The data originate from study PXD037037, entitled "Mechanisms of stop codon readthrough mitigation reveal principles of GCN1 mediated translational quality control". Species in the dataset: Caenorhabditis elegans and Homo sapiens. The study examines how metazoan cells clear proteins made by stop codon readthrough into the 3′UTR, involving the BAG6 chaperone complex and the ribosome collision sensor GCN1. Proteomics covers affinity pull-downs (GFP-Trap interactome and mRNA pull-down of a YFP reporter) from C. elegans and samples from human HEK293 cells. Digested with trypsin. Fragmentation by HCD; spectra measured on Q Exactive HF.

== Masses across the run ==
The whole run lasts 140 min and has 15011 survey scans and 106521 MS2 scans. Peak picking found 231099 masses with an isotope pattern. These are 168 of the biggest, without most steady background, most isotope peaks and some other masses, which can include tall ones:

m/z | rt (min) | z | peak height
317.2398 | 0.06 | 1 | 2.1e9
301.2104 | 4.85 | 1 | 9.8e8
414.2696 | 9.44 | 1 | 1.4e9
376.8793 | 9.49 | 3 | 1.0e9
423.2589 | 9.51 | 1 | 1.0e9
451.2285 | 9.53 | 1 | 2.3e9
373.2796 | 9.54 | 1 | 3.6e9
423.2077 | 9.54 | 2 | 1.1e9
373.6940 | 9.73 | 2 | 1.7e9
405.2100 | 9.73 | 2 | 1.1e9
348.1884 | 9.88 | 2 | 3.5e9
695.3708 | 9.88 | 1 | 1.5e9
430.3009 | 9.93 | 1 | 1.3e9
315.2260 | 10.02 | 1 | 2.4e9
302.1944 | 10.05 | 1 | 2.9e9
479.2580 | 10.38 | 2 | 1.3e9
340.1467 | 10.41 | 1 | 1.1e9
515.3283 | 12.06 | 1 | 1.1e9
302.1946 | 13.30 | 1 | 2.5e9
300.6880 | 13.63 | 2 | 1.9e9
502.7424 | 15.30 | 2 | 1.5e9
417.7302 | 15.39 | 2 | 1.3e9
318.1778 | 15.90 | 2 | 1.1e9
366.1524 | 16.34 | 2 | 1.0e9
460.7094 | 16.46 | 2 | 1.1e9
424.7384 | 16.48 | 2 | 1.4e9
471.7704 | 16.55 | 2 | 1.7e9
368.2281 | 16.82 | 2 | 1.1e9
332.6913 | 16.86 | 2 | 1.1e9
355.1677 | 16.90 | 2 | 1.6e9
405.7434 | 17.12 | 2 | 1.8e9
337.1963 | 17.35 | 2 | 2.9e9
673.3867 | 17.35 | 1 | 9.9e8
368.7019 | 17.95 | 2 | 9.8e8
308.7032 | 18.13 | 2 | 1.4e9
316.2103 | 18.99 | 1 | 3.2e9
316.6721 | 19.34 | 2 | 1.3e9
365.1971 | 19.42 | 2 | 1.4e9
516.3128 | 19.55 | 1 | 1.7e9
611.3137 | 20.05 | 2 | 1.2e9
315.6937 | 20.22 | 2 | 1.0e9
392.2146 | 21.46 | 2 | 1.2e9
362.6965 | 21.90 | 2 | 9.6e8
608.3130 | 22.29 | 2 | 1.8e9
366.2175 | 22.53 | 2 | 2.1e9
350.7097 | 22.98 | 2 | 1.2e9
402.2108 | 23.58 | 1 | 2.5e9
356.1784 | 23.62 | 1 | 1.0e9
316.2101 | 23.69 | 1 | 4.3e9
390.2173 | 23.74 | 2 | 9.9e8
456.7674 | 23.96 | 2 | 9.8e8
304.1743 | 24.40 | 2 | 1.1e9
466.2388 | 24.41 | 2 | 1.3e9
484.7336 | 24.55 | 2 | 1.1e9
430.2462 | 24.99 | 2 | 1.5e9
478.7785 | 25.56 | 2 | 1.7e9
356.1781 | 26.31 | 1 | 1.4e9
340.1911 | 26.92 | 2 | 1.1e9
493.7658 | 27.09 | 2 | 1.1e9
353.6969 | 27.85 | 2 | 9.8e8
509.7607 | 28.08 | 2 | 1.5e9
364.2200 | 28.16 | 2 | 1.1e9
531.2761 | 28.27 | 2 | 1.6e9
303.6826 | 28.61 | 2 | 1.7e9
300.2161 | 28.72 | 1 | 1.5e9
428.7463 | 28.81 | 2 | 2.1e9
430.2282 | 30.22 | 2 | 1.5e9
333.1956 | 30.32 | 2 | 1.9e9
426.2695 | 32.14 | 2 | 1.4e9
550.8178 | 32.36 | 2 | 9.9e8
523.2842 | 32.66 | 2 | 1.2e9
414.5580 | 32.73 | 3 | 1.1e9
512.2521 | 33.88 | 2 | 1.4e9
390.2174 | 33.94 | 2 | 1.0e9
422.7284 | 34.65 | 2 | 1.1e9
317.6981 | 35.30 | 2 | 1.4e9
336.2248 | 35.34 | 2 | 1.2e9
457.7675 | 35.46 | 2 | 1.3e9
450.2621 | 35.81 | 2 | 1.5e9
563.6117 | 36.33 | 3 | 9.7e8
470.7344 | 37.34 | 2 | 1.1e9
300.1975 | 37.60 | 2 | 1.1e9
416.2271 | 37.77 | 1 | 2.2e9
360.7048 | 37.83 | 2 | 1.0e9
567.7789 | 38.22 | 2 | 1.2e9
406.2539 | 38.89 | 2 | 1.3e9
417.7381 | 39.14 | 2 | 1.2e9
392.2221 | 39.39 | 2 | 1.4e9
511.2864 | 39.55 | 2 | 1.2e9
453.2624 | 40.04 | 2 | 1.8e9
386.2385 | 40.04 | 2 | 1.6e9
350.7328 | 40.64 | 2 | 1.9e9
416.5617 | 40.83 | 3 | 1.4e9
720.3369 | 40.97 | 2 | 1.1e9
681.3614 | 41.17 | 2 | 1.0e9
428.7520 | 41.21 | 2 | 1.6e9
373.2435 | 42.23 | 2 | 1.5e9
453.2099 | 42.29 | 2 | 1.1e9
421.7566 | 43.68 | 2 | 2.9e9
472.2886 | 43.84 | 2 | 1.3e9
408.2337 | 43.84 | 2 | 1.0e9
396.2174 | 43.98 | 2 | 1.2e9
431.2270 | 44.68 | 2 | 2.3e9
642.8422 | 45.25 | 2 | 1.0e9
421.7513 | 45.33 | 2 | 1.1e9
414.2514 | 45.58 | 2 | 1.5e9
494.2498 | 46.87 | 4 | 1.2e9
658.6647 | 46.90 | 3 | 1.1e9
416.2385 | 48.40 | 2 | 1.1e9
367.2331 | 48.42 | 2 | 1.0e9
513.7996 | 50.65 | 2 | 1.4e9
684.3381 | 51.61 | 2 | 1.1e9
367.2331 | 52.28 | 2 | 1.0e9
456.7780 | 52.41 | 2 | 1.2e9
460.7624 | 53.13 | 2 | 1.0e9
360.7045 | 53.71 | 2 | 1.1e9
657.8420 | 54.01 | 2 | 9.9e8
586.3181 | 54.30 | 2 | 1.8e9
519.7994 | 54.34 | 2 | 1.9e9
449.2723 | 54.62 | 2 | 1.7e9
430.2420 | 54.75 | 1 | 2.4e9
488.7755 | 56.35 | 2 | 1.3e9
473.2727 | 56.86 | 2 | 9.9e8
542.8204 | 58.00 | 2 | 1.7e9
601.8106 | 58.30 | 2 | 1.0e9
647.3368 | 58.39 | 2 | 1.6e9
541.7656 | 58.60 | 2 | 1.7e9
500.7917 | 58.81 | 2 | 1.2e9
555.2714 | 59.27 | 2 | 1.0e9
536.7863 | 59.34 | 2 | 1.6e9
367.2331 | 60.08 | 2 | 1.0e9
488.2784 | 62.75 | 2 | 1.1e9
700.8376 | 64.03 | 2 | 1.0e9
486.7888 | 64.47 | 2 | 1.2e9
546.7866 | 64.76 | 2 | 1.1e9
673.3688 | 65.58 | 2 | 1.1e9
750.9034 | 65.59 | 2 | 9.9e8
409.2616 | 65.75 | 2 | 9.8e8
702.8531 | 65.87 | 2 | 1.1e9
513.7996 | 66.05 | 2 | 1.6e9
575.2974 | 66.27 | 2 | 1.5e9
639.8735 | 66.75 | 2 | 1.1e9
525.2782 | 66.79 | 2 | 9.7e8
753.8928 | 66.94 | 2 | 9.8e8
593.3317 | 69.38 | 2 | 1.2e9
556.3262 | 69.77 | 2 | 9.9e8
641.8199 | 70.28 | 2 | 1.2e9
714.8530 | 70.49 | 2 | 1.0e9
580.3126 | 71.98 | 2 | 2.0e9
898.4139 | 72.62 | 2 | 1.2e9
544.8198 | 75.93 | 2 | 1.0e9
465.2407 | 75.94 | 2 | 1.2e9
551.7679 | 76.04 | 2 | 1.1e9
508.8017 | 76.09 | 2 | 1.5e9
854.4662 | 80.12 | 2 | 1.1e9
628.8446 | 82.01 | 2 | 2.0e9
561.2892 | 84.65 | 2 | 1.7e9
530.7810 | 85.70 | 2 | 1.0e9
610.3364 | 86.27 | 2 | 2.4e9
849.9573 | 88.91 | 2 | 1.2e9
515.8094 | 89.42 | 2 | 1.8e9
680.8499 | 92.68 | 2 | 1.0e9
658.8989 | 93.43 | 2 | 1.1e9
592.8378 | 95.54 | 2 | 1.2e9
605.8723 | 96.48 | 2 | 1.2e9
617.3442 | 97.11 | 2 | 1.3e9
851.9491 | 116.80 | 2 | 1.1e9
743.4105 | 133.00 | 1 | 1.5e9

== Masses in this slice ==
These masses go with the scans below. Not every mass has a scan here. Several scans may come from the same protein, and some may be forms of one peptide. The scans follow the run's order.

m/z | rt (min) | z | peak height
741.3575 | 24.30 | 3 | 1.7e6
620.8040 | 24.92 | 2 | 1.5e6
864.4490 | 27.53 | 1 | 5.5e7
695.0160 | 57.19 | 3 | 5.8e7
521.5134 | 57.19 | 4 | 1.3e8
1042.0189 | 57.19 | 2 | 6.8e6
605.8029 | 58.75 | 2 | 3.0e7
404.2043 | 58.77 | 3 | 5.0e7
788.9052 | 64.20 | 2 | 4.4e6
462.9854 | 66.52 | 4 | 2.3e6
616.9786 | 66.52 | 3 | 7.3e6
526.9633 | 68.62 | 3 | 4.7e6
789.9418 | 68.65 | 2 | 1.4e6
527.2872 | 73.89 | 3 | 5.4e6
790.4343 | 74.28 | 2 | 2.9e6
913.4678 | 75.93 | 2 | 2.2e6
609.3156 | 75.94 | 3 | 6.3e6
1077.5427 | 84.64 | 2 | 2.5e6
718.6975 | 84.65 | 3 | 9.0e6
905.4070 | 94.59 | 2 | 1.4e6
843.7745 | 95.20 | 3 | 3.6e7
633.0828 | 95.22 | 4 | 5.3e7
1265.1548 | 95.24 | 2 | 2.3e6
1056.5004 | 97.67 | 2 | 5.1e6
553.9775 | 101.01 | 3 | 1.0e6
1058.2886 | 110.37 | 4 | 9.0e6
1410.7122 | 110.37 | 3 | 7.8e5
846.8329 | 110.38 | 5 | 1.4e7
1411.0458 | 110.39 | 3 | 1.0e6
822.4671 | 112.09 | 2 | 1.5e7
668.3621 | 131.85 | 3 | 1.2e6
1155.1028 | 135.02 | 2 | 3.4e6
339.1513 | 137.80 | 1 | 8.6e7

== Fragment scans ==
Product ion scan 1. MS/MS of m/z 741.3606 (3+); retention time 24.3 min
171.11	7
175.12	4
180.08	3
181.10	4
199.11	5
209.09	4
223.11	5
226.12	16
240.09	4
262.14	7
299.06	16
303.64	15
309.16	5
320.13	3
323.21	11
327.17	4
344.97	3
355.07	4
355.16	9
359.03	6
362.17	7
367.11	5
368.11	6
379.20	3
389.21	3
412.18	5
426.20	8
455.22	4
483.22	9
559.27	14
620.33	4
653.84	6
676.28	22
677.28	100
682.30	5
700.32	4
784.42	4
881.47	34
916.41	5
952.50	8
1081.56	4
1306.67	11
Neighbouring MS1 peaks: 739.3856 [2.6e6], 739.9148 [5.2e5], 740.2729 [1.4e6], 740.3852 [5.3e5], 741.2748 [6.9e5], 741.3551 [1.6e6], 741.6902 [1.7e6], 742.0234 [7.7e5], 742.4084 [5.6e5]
ID: PTQGASSASEPQEAPPKPAEDK, probability 0.99
Annotation:
ion	m/z
a2	171.11
b2-H2O	181.10
b2	199.11
y2	262.14
b3-H2O	309.16
internal-PPK	323.21
b3	327.17
internal-EPQ	355.16
internal-PQEA	426.20
b5	455.22
y5	559.27
y12++	653.84
b8	700.32
y7	784.42
y8	881.47
b10	916.41
y9	952.50
y10	1081.56
y12	1306.67

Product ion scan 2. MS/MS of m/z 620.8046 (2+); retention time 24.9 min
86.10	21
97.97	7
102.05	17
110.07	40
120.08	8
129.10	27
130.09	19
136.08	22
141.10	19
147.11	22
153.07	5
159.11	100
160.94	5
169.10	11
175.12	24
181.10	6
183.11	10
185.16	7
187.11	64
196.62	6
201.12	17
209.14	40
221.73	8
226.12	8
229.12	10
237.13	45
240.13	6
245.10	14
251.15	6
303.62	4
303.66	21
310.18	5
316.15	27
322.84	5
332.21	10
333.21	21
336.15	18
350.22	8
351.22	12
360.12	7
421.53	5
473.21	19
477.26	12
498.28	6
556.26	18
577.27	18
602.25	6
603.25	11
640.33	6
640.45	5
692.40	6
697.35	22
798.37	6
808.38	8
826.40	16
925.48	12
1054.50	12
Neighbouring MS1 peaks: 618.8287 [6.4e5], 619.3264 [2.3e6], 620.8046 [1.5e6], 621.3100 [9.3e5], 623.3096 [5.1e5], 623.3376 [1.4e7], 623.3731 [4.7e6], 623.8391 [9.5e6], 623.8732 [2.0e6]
ID: SVEVEGYGSK[Carboxymethyl]K, probability 0.75; else none of these, probability 0.25
Annotation:
ion	m/z
imm(E)	102.05
y1-H2O	129.10
y1-NH3	130.09
imm(Y)	136.08
y1	147.11
a2	159.11
b2-H2O	169.10
b2	187.11
b3	316.15
y2	333.21
y4	477.26
y5	640.33
y6	697.35
y7-H2O	808.38
y7	826.40
y9	1054.50

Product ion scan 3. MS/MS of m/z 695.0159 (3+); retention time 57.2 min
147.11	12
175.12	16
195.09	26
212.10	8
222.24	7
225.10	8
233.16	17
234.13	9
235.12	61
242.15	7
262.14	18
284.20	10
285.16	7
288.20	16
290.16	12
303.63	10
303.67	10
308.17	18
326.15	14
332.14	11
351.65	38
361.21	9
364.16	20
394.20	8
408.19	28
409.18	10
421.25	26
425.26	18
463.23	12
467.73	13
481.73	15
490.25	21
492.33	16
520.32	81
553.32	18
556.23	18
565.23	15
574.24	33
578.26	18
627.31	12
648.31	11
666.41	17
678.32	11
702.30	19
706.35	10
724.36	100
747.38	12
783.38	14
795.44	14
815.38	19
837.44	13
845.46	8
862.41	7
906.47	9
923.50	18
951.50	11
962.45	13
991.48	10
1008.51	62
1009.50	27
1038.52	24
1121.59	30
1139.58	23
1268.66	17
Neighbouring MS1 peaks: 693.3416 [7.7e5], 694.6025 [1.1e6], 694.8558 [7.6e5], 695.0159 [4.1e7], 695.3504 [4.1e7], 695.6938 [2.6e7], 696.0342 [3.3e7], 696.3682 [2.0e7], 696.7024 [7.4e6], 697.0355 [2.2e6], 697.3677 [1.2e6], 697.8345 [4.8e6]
ID: HPDSHQLFIGNLPHEVDK, probability 0.99
Annotation:
ion	m/z
y1	147.11
internal-SH	225.10
b2	235.12
internal-QL	242.15
y2	262.14
internal-IGN	285.16
b3-H2O	332.14
b6++	351.65
y3	361.21
internal-PHE	364.16
b7++	408.19
internal-PHEV	463.23
b8++	481.73
y4	490.25
b5-H2O	556.23
b5	574.24
internal-PHEVD	578.26
y5	627.31
internal-PDSHQL	678.32
b6	702.30
y6-H2O	706.35
y6	724.36
b7	815.38
y7	837.44
y8	951.50
b8	962.45
y9-NH3	991.48
y9	1008.51
y10	1121.59
y11	1268.66

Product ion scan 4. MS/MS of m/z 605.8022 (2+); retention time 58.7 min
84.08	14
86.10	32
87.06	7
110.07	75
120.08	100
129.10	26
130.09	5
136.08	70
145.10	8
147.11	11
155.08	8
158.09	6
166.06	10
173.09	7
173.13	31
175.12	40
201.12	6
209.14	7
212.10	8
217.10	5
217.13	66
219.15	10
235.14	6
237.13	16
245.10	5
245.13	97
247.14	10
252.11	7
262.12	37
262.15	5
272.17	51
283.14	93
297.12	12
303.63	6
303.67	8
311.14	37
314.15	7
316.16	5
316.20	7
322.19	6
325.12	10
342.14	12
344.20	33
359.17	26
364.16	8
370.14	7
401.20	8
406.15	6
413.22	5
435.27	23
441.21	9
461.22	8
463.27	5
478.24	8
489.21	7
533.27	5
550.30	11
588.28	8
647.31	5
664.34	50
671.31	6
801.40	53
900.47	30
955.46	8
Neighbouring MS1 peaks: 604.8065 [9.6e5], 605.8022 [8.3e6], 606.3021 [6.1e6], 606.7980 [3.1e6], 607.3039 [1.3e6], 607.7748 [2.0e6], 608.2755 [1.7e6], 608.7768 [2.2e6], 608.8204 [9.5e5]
ID: FYVHNDIFR, probability 0.99
Annotation:
ion	m/z
imm(L/I)	86.10
imm(N)	87.06
imm(H)	110.07
imm(F)	120.08
imm(Y)	136.08
y1-NH3	158.09
y1	175.12
internal-VH-CO	209.14
internal-VH	237.13
internal-HN	252.11
a2	283.14
b2	311.14
y2	322.19
y6++	401.20
y3	435.27
y4-NH3	533.27
y4	550.30
y5-NH3	647.31
y5	664.34
y6	801.40
y7	900.47

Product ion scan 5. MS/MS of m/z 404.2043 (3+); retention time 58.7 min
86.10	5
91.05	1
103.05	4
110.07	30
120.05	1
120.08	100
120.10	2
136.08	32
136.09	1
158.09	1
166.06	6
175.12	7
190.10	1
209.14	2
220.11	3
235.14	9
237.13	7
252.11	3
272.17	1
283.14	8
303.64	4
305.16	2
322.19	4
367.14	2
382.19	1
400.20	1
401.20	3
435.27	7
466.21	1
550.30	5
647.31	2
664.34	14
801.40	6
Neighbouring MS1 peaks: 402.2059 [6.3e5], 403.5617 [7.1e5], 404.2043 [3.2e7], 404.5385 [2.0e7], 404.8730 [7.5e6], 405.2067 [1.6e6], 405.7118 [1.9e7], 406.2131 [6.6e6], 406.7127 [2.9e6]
Same neutral mass as scan 4, in a different charge state and at about the same time. The peaks in common include that scan's y1, y2, y3, y4, y5, y6 and y6++.
ID: FYVHNDIFR, probability 0.99
Annotation:
ion	m/z
imm(L/I)	86.10
imm(H)	110.07
imm(F)	120.08
imm(Y)	136.08
y1-NH3	158.09
y1	175.12
internal-VH-CO	209.14
internal-VH	237.13
internal-HN	252.11
a2	283.14
y2-NH3	305.16
y2	322.19
internal-HND	367.14
internal-YVH	400.20
y6++	401.20
y3	435.27
internal-VHND	466.21
y4	550.30
y5-NH3	647.31
y5	664.34
y6	801.40

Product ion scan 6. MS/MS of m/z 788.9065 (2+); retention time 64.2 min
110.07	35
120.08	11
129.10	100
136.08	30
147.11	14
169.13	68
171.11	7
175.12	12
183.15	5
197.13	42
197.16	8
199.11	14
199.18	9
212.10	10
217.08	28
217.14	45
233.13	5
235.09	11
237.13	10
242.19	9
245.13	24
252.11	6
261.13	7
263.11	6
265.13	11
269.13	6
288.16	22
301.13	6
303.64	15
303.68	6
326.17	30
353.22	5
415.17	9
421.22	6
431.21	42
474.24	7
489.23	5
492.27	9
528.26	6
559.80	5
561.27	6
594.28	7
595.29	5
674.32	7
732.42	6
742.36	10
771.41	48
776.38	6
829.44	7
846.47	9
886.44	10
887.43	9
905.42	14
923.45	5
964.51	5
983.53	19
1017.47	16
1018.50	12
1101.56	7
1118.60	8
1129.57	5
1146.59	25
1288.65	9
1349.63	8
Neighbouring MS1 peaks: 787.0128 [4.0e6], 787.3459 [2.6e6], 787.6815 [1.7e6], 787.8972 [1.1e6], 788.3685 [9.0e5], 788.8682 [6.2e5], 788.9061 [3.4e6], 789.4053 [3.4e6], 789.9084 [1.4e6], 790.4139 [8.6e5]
ID: KIETFLNHYPVES, probability 0.99
Annotation:
ion	m/z
imm(H)	110.07
imm(F)	120.08
imm(Y)	136.08
y2-H2O	217.08
y2	235.09
b2	242.19
internal-PVE	326.17
y4	431.21
b8++	492.27
internal-LNHY	528.26
y5	594.28
b6	732.42
b7-NH3	829.44
b7	846.47
b8	983.53
a9	1118.60
b9-NH3	1129.57
b9	1146.59

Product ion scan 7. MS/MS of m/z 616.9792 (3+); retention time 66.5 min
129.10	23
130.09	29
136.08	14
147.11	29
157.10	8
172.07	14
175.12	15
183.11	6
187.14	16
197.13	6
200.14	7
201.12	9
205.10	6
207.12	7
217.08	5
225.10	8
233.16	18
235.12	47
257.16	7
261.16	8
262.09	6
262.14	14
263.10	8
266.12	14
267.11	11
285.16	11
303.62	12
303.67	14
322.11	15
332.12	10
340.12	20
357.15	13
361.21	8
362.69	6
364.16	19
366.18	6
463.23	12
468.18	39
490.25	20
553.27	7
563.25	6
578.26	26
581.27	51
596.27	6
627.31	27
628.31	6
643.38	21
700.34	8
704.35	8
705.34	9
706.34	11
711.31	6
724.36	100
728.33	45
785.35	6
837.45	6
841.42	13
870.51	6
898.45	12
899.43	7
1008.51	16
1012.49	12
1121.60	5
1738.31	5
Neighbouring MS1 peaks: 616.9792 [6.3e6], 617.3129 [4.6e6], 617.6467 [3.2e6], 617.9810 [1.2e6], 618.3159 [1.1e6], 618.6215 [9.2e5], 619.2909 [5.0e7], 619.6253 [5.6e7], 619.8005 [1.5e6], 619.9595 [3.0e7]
Relative to scan 3, the neutral mass is about 234.11 Da lighter. The peaks in common include scan 3's y2, y3, y4, y5, y6, y7, y9 and y10. Shifted by that mass: scan 3's b5 to 340.12 (b3 here), b6 to 468.18 (b4 here), b7 to 581.27 (b5 here), b8 to 728.33 (b6 here).
ID: DSHQLFIGNLPHEVDK, probability 0.99
Annotation:
ion	m/z
y1-H2O	129.10
y1-NH3	130.09
y1	147.11
internal-GN	172.07
internal-PH-CO	207.12
internal-SH	225.10
internal-LF-CO	233.16
internal-PH	235.12
internal-LF	261.16
y2	262.14
internal-HQ	266.12
internal-HE	267.11
internal-IGN	285.16
b3-H2O	322.11
b3	340.12
y3	361.21
y6++	362.69
internal-PHE	364.16
internal-HEV	366.18
internal-PHEV	463.23
b4	468.18
y4	490.25
a5	553.27
b5-H2O	563.25
internal-PHEVD	578.26
b5	581.27
y5	627.31
a6	700.34
y6-H2O	706.34
b6-NH3	711.31
y6	724.36
b6	728.33
y7	837.45
b7	841.42
b8	898.45
y9	1008.51
b9	1012.49
y10	1121.60

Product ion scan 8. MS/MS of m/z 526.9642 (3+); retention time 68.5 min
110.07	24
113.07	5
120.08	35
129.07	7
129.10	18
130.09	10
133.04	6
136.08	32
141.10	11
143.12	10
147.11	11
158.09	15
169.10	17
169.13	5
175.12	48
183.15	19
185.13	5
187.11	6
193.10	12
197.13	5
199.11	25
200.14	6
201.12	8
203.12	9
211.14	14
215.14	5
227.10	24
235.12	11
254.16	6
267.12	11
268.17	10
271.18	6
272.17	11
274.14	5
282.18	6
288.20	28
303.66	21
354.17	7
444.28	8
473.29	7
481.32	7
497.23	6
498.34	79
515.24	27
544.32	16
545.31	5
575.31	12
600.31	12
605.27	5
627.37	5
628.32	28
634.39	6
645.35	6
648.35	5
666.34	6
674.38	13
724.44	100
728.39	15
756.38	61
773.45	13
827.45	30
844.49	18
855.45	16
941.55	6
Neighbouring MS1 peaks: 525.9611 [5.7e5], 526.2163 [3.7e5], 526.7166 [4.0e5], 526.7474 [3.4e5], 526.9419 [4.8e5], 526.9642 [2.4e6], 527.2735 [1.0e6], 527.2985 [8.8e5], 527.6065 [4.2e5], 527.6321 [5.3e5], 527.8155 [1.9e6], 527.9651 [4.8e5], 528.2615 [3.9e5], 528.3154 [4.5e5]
ID: RPC[Carbamidomethyl]TIQVPEPILR, probability 0.99
Annotation:
ion	m/z
imm(C(cam))	133.04
y1-NH3	158.09
internal-VP-CO	169.13
y1	175.12
internal-VP	197.13
internal-PE-CO	199.11
internal-TI	215.14
internal-PE	227.10
b2	254.16
y2-NH3	271.18
y2	288.20
b4-H2O	497.23
y4	498.34
b4	515.24
b5	628.32
y6	724.44
b6	756.38
a7	827.45
b7	855.45
Further peaks fit a co-eluting peptide: LPAVVTADLR/2 at m/z 527.82, with b2 211.14, b3 282.18, y5 575.31, y6 674.38, y7 773.45, y8 844.49

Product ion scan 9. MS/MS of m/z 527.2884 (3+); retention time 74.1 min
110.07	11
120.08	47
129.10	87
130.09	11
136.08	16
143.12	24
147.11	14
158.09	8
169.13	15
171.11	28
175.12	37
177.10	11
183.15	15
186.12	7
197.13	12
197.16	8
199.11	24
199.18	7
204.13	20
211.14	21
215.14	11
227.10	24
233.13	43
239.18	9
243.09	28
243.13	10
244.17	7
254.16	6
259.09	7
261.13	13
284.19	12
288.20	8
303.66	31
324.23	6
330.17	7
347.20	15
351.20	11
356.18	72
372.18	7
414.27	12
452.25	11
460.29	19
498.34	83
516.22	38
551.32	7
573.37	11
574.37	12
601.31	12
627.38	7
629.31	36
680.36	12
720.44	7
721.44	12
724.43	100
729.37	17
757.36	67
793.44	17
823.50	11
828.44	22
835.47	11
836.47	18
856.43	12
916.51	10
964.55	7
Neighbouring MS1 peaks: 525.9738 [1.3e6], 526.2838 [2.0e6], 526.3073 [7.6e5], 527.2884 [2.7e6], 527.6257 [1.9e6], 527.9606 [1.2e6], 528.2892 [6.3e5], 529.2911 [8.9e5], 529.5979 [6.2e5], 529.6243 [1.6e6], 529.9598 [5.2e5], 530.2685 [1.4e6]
ID: unidentified

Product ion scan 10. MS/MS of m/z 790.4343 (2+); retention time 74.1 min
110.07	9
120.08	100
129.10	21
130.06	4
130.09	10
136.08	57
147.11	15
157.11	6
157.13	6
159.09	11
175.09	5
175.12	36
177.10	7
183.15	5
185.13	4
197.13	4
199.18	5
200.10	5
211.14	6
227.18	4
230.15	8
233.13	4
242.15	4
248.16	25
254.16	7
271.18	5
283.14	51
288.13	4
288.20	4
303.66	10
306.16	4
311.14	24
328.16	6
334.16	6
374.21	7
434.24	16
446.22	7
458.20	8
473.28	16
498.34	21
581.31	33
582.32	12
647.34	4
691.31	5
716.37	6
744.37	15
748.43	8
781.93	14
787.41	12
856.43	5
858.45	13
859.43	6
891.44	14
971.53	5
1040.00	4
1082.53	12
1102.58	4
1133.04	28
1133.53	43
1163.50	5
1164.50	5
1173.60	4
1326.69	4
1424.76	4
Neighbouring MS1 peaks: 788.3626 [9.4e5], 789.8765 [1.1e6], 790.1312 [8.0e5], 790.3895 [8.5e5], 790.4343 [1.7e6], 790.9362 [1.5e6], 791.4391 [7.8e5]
Compared with scan 8, the neutral mass is about 0.98 Da heavier. The peaks in common include scan 8's b2, y1, y2 and y4. Moved by the same mass: scan 8's b7 to 856.43.
ID: RPC[Carbamidomethyl]TIQ[Deamidated]VPEPILR, probability 0.55; else none of these, probability 0.45
Annotation:
ion	m/z
y1-H2O	157.11
y1	175.12
b2	254.16
y2-NH3	271.18
y2	288.20
y4	498.34
precursor-NH3++	781.93
b7	856.43
b9	1082.53
y11	1326.69

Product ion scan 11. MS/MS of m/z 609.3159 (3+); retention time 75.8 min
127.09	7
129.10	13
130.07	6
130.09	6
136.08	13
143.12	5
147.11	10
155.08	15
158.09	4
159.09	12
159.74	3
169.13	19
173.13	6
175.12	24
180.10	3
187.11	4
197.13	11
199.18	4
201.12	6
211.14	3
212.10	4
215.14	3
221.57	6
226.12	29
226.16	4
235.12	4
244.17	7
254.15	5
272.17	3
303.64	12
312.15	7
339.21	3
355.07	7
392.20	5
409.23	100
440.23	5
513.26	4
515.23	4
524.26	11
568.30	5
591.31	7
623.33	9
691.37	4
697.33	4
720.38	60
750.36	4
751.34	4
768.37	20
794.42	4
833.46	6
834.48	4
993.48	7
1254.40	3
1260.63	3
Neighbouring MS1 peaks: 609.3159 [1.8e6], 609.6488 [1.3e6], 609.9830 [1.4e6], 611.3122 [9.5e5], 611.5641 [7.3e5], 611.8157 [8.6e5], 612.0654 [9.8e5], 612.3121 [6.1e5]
ID: GPVWQEAPQLPVDPHR, probability 0.99
Annotation:
ion	m/z
a2	127.09
b2	155.08
y1-NH3	158.09
imm(W)	159.09
internal-PV-CO	169.13
y1	175.12
internal-PV	197.13
internal-LP	211.14
internal-PQ	226.12
a3	226.16
internal-PH	235.12
b3	254.15
internal-PVD	312.15
internal-PQL	339.21
y3-NH3	392.20
y3	409.23
b4	440.23
y4	524.26
y5	623.33
b6	697.33
y6	720.38
b7-H2O	750.36
b7-NH3	751.34
b7	768.37
y7	833.46
b9	993.48

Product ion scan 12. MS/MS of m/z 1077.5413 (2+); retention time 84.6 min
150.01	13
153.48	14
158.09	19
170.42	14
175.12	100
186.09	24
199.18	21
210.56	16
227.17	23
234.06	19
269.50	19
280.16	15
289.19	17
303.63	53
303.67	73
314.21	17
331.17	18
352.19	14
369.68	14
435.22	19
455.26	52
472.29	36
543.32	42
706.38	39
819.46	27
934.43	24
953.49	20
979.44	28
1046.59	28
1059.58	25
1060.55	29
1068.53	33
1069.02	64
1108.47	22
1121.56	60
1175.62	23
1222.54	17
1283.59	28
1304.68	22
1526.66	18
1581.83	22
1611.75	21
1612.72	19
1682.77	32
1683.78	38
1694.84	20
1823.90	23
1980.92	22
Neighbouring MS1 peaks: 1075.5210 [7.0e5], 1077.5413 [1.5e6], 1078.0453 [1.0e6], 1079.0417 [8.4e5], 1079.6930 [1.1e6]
ID: SSRENYLEENLLYAPSLR, probability 0.99
Annotation:
ion	m/z
y1-NH3	158.09
y1	175.12
internal-LL-CO	199.18
internal-LL	227.17
b3	331.17
y4-NH3	455.26
y4	472.29
y5	543.32
y6	706.38
y7	819.46
b8	979.44
y9	1046.59
precursor-H2O++	1068.53
precursor-NH3++	1069.02
b9	1108.47
y10	1175.62
b10	1222.54
y11	1304.68
b13	1611.75
b14	1682.77
b14 iso1	1683.78
y14	1694.84
y15	1823.90

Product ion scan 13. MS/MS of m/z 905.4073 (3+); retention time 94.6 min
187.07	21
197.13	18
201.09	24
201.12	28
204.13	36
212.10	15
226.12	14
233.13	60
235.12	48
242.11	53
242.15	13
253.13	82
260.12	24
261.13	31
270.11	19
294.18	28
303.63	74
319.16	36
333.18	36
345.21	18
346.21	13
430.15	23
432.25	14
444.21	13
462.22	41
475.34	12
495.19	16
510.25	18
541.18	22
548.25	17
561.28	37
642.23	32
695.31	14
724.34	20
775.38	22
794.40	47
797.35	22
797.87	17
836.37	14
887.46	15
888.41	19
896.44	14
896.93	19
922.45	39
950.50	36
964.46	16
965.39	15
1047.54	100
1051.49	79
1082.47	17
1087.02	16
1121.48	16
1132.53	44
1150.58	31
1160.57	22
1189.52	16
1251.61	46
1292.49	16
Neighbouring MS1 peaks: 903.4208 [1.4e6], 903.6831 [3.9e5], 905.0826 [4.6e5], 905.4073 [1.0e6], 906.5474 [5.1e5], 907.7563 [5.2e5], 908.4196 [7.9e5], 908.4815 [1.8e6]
ID: M[Oxidation]LGSC[Carbamidomethyl]VSHATFDDDLPGVGNLSEFK isolated at M+2, probability 0.85; else none of these, probability 0.15
Annotation:
ion	m/z
b2-CH4SO	197.13
a2	233.13
b2	261.13
y2	294.18
internal-NLSE	444.21
y4	510.25
y7	794.40
y9	950.50
y10	1047.54
b11-H2O	1189.52

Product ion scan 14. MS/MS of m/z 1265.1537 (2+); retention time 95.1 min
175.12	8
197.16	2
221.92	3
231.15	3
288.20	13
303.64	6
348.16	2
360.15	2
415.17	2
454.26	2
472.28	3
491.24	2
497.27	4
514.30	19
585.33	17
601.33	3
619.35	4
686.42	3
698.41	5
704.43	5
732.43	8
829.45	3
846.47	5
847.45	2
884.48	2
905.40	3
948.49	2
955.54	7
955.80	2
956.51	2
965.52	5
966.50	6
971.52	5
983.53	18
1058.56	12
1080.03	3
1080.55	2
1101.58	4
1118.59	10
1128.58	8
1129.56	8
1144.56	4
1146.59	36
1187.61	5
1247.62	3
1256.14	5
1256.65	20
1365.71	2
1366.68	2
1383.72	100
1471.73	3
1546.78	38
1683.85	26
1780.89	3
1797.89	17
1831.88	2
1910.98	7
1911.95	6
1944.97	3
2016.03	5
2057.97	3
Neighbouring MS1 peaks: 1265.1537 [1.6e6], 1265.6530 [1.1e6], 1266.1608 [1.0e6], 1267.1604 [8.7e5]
Relative to scan 6, this peptide measures about 952.49 Da heavier. Recurring here: scan 6's b6, b7, b8 and b9. Shifted by that mass: that scan's y2 to 1187.61 (y10 here), y4 to 1383.72 (y12 here), y5 to 1546.78 (y13 here).
ID: KIETFLNHYPVESSWIAPELR, probability 0.99
Annotation:
ion	m/z
y1	175.12
y2	288.20
internal-NHY	415.17
b4-H2O	454.26
b4	472.28
y4-NH3	497.27
y4	514.30
y5	585.33
b5-H2O	601.33
b5	619.35
y6	698.41
a6	704.43
b6	732.43
b7-NH3	829.45
b7	846.47
y7	884.48
a8	955.54
b8-H2O	965.52
b8-NH3	966.50
y8	971.52
b8	983.53
y9	1058.56
y18++	1080.03
a9	1118.59
b9-H2O	1128.58
b9-NH3	1129.56
y19++	1144.56
b9	1146.59
y10	1187.61
precursor-H2O++	1256.14
precursor-NH3++	1256.65
y12-H2O	1365.71
y12-NH3	1366.68
y12	1383.72
y13	1546.78
y14	1683.85
y15-NH3	1780.89
y15	1797.89
b15	1831.88
y16	1910.98
b16	1944.97
b17	2016.03

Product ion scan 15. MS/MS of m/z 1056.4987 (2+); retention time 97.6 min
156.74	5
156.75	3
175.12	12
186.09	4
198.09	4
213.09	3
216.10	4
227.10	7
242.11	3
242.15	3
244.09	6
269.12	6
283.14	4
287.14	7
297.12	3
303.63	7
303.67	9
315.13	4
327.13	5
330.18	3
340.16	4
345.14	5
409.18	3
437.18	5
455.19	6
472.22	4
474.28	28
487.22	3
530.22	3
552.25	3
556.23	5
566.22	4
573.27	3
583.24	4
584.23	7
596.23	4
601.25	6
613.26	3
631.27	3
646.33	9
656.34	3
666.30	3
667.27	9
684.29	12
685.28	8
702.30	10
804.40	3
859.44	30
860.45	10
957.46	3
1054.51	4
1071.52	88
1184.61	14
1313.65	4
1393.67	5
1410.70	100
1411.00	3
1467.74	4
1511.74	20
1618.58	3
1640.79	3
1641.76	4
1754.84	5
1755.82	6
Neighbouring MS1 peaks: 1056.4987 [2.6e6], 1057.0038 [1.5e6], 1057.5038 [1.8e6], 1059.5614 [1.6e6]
ID: AAGSANETPEIPDNVGDWLR, probability 0.99
Annotation:
ion	m/z
y1	175.12
internal-AN	186.09
internal-AGS-H2O	198.09
internal-PD	213.09
internal-AGS	216.10
internal-PE	227.10
internal-NE	244.09
b4-H2O	269.12
b4	287.14
internal-ANE	315.13
internal-PDN	327.13
b5-H2O	340.16
internal-NET	345.14
b6-NH3	455.19
b6	472.22
y3	474.28
b7-H2O	583.24
b7-NH3	584.23
b7	601.25
y5	646.33
b8-H2O	684.29
b8-NH3	685.28
b8	702.30
y7	859.44
y8-NH3	957.46
y9-NH3	1054.51
y9	1071.52
y10	1184.61
y11	1313.65
y12-NH3	1393.67
y12	1410.70
y13	1511.74
y14	1640.79
y15	1754.84

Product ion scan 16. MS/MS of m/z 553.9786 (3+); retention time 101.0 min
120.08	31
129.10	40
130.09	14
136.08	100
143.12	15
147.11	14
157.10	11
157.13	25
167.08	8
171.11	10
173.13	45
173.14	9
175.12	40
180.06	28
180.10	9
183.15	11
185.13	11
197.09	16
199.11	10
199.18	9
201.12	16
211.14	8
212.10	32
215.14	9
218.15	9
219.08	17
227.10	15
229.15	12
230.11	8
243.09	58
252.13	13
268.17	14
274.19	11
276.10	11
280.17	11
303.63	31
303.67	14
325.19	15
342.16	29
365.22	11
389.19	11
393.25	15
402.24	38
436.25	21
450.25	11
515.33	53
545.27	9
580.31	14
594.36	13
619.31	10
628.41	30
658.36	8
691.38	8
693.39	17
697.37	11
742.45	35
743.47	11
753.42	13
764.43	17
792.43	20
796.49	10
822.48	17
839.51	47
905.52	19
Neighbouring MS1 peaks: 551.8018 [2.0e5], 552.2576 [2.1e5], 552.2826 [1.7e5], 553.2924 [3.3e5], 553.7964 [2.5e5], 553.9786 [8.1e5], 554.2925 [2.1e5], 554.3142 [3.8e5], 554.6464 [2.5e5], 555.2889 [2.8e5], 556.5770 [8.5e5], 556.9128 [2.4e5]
ID: GVLM[Oxidation]AGLYPNLIQVR, probability 0.99
Annotation:
ion	m/z
a2	129.10
imm(Y)	136.08
b2	157.10
y1	175.12
y2	274.19
internal-M[Oxidation]AG	276.10
internal-PNL	325.19
internal-LM[Oxidation]AG	389.19
y3	402.24
y4	515.33
b6	545.27
y5	628.41
b7	658.36
y6	742.45
y7-NH3	822.48
y7	839.51

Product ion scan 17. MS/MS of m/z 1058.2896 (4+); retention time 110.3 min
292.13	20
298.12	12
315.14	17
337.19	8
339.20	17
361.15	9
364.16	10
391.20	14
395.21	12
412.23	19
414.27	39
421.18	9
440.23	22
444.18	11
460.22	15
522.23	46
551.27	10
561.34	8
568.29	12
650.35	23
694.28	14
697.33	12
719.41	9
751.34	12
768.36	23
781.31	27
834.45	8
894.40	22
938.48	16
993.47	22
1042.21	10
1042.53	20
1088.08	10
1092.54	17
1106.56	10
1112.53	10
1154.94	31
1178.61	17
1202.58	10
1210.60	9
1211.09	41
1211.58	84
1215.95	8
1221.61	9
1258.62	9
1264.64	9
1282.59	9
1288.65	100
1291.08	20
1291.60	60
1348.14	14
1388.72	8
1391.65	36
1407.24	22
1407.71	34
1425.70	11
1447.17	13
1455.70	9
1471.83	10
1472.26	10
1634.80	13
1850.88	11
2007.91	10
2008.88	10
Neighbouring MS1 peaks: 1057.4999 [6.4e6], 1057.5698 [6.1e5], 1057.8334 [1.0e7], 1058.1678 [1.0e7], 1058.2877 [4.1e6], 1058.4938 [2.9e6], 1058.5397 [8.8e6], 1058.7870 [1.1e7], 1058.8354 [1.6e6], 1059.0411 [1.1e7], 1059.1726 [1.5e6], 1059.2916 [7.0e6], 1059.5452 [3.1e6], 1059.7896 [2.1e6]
Against scan 11, the neutral mass is about 2404.20 Da heavier. Shared peaks include that scan's b4, b6, b7 and b9.
ID: GPVWQEAPQLPVDPHRDTILNAIEQHPVVVISGDTGC[Carbamidomethyl]GK, probability 0.90
Annotation:
ion	m/z
internal-WQ	315.14
internal-PQL	339.20
y3	364.16
a4	412.23
y4	421.18
b4	440.23
y5	522.23
b5-NH3	551.27
b5	568.29
internal-PQLPVD	650.35
y7	694.28
b6	697.33
b7-NH3	751.34
b7	768.36
y8	781.31
y9	894.40
y26+++	938.48
b9	993.47
y29+++	1042.21
y11	1092.54
b10	1106.56
y32+++	1154.94
y33+++	1178.61
y34+++	1221.61
y13	1288.65
y26++	1407.24
y14-H2O	1407.71
y14	1425.70
b15-NH3	1634.80

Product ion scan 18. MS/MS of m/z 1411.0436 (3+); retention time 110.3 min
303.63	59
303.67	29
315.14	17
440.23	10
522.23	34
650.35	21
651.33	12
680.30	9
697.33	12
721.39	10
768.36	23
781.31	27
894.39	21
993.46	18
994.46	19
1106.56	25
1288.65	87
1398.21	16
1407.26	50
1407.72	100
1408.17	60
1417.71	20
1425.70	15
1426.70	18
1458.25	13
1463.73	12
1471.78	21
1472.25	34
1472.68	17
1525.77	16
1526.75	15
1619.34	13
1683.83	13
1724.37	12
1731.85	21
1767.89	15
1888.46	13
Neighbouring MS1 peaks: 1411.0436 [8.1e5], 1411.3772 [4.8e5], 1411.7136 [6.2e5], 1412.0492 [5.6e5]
ID: GPVWQEAPQLPVDPHRDTILN[Deamidated]AIEQHPVVVISGDTGC[Carbamidomethyl]GK, probability 0.50; else GPVWQEAPQLPVDPHR[Deamidated]DTILNAIEQHPVVVISGDTGC[Carbamidomethyl]GK, probability 0.20; else GPVWQEAPQLPVDPHRDTILNAIEQ[Deamidated]HPVVVISGDTGC[Carbamidomethyl]GK, probability 0.15; else none of these, probability 0.15
These differ only in where the modification sits.
Annotation (top candidate):
ion	m/z
internal-WQ	315.14
b4	440.23
y5	522.23
internal-PQLPVD	650.35
b6-NH3	680.30
b6	697.33
b7	768.36
y8	781.31
y9	894.39
y10	993.46
y10 iso1	994.46
b10	1106.56
y13	1288.65
y26++	1407.72
b13	1417.71
y14	1425.70
y14 iso1	1426.70
b26-NH3++	1463.73
b26++	1472.25
y31++	1683.83
y33++	1767.89

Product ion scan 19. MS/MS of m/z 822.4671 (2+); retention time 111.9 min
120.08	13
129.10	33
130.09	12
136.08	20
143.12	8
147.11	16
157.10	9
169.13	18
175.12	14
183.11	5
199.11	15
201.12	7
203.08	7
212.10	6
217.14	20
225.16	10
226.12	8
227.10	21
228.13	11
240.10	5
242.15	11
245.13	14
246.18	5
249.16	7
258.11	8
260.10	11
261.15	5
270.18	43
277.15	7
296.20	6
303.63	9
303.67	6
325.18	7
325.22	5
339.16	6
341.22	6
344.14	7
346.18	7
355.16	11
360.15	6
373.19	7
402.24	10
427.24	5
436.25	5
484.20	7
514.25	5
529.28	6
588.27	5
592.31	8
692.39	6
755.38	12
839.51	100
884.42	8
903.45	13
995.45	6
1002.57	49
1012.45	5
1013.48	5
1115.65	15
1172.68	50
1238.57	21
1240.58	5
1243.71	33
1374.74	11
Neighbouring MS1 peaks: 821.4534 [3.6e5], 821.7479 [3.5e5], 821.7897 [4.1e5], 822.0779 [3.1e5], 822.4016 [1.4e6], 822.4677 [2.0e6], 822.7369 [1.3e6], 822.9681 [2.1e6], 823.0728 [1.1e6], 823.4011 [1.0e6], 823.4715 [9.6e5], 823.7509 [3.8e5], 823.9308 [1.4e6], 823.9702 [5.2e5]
Against scan 16, the neutral mass is about 15.99 Da lighter. Recurring here: that scan's b2, y1, y3 and y7. Moved by the same mass: scan 16's b6 to 529.28.
ID: GVLMAGLYPNLIQVR, probability 0.99
Annotation:
ion	m/z
a2	129.10
imm(Y)	136.08
b2	157.10
y1	175.12
internal-MA	203.08
internal-PN	212.10
internal-LM-CO	217.14
internal-NL	228.13
internal-IQ	242.15
internal-LM	245.13
internal-LY-CO	249.16
internal-MAG	260.10
b3	270.18
internal-LY	277.15
internal-PNL	325.18
internal-NLI	341.22
internal-LMAG	373.19
y3	402.24
b6	529.28
y7	839.51
y8	1002.57
y9	1115.65
y10	1172.68
y11	1243.71
y12	1374.74

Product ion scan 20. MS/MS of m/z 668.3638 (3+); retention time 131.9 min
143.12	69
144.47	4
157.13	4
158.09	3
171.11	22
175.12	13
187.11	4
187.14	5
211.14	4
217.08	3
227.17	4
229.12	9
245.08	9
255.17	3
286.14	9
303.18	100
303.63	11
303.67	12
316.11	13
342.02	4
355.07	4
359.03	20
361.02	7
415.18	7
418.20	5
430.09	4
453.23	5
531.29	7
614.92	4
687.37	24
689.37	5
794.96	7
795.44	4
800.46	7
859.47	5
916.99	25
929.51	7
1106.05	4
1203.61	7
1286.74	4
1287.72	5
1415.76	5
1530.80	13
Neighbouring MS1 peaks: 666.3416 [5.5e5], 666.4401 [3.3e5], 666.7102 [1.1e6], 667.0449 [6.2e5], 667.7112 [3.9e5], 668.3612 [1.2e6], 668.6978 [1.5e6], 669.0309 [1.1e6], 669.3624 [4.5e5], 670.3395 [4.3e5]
ID: AVDEAVILLQEIGVLDQR and a sodium ion in place of a proton (+21.982 Da), position not fixed by the fragments, probability 0.90
Annotation:
ion	m/z
a2	143.12
y1-NH3	158.09
b2	171.11
y1	175.12
internal-DE-CO	217.08
internal-IL	227.17
internal-LD	229.12
internal-DE	245.08
b3	286.14
y2	303.18
internal-DEA	316.11
b4	415.18
y3	418.20
y4	531.29
y6	687.37
y14++	794.96
y7	800.46
y15++	859.47
y16++	916.99
b11	1203.61
y11-H2O	1287.72

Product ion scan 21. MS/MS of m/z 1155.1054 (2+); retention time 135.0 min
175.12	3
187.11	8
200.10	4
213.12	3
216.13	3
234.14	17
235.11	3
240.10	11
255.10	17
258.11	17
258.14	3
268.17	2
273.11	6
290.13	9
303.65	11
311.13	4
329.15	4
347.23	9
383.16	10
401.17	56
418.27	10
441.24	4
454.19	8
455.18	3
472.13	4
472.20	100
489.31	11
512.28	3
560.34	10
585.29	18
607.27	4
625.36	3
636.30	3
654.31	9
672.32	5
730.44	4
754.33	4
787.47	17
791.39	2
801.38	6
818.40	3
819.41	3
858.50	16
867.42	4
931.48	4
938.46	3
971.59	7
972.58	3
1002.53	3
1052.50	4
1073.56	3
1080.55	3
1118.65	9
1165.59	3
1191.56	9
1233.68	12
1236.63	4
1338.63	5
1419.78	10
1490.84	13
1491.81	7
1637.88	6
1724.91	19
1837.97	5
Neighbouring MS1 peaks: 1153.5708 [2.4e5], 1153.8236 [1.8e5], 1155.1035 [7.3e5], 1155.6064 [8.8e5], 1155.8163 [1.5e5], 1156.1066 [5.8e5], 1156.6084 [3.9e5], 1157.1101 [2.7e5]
ID: no reliable match

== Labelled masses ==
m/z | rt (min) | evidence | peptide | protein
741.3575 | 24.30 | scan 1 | PTQGASSASEPQEAPPKPAEDK | CLPTM1
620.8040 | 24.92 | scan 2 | SVEVEGYGSK[Carboxymethyl]K (uncertain) | DHX30, if the peptide is right
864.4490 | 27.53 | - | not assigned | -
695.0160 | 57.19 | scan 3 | HPDSHQLFIGNLPHEVDK | G3BP1
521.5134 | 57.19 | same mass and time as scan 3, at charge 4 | HPDSHQLFIGNLPHEVDK | G3BP1
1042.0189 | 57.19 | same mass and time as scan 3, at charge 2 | HPDSHQLFIGNLPHEVDK | G3BP1
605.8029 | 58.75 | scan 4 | FYVHNDIFR | G3BP1
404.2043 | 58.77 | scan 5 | FYVHNDIFR | G3BP1
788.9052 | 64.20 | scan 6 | KIETFLNHYPVES | DHX30
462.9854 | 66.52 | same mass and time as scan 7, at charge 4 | DSHQLFIGNLPHEVDK | G3BP1
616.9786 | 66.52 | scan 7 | DSHQLFIGNLPHEVDK | G3BP1
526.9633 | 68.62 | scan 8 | RPC[Carbamidomethyl]TIQVPEPILR | DHX30
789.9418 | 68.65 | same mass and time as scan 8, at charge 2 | RPC[Carbamidomethyl]TIQVPEPILR | DHX30
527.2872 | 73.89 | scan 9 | not assigned | -
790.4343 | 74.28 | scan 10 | RPC[Carbamidomethyl]TIQ[Deamidated]VPEPILR (uncertain) | DHX30, if the peptide is right
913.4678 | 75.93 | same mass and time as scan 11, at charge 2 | GPVWQEAPQLPVDPHR | DHX30
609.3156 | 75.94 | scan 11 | GPVWQEAPQLPVDPHR | DHX30
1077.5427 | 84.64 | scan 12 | SSRENYLEENLLYAPSLR | DHX30
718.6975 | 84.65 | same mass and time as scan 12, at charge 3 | SSRENYLEENLLYAPSLR | DHX30
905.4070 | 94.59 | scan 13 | M[Oxidation]LGSC[Carbamidomethyl]VSHATFDDDLPGVGNLSEFK isolated at M+2 | CEP350
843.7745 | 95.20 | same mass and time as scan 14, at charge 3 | KIETFLNHYPVESSWIAPELR | DHX30
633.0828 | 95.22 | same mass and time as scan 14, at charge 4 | KIETFLNHYPVESSWIAPELR | DHX30
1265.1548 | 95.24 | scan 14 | KIETFLNHYPVESSWIAPELR | DHX30
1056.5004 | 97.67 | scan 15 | AAGSANETPEIPDNVGDWLR | TOMM6
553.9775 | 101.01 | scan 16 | GVLM[Oxidation]AGLYPNLIQVR | DHX30
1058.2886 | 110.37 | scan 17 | GPVWQEAPQLPVDPHRDTILNAIEQHPVVVISGDTGC[Carbamidomethyl]GK | DHX30
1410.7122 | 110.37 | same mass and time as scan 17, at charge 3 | GPVWQEAPQLPVDPHRDTILNAIEQHPVVVISGDTGC[Carbamidomethyl]GK | DHX30
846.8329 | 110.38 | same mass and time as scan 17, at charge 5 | GPVWQEAPQLPVDPHRDTILNAIEQHPVVVISGDTGC[Carbamidomethyl]GK | DHX30
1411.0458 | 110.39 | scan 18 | GPVWQEAPQLPVDPHRDTILN[Deamidated]AIEQHPVVVISGDTGC[Carbamidomethyl]GK (site uncertain) | DHX30
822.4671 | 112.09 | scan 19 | GVLMAGLYPNLIQVR | DHX30
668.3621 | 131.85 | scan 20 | AVDEAVILLQEIGVLDQR and a sodium ion in place of a proton (+21.982 Da), position not fixed by the fragments | DHX30
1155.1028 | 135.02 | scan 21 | not assigned | -
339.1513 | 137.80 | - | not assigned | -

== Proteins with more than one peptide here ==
- Scans 3, 4, 5 and 7: 3 peptides of Ras GTPase-activating protein-binding protein 1 (G3BP1, Q13283, Homo sapiens). These scans cover residues 124-132 and 336-353 of its 466 residues.
- Scans 6, 8, 11, 12, 14, 16, 17, 18, 19 and 20: 8 peptides of ATP-dependent RNA helicase DHX30 (DHX30, Q7L2E3, Homo sapiens). These scans cover residues 344-377, 425-463, 847-864, 956-973 and 1017-1031 of its 1194 residues. Scans 2 and 10 may belong here too.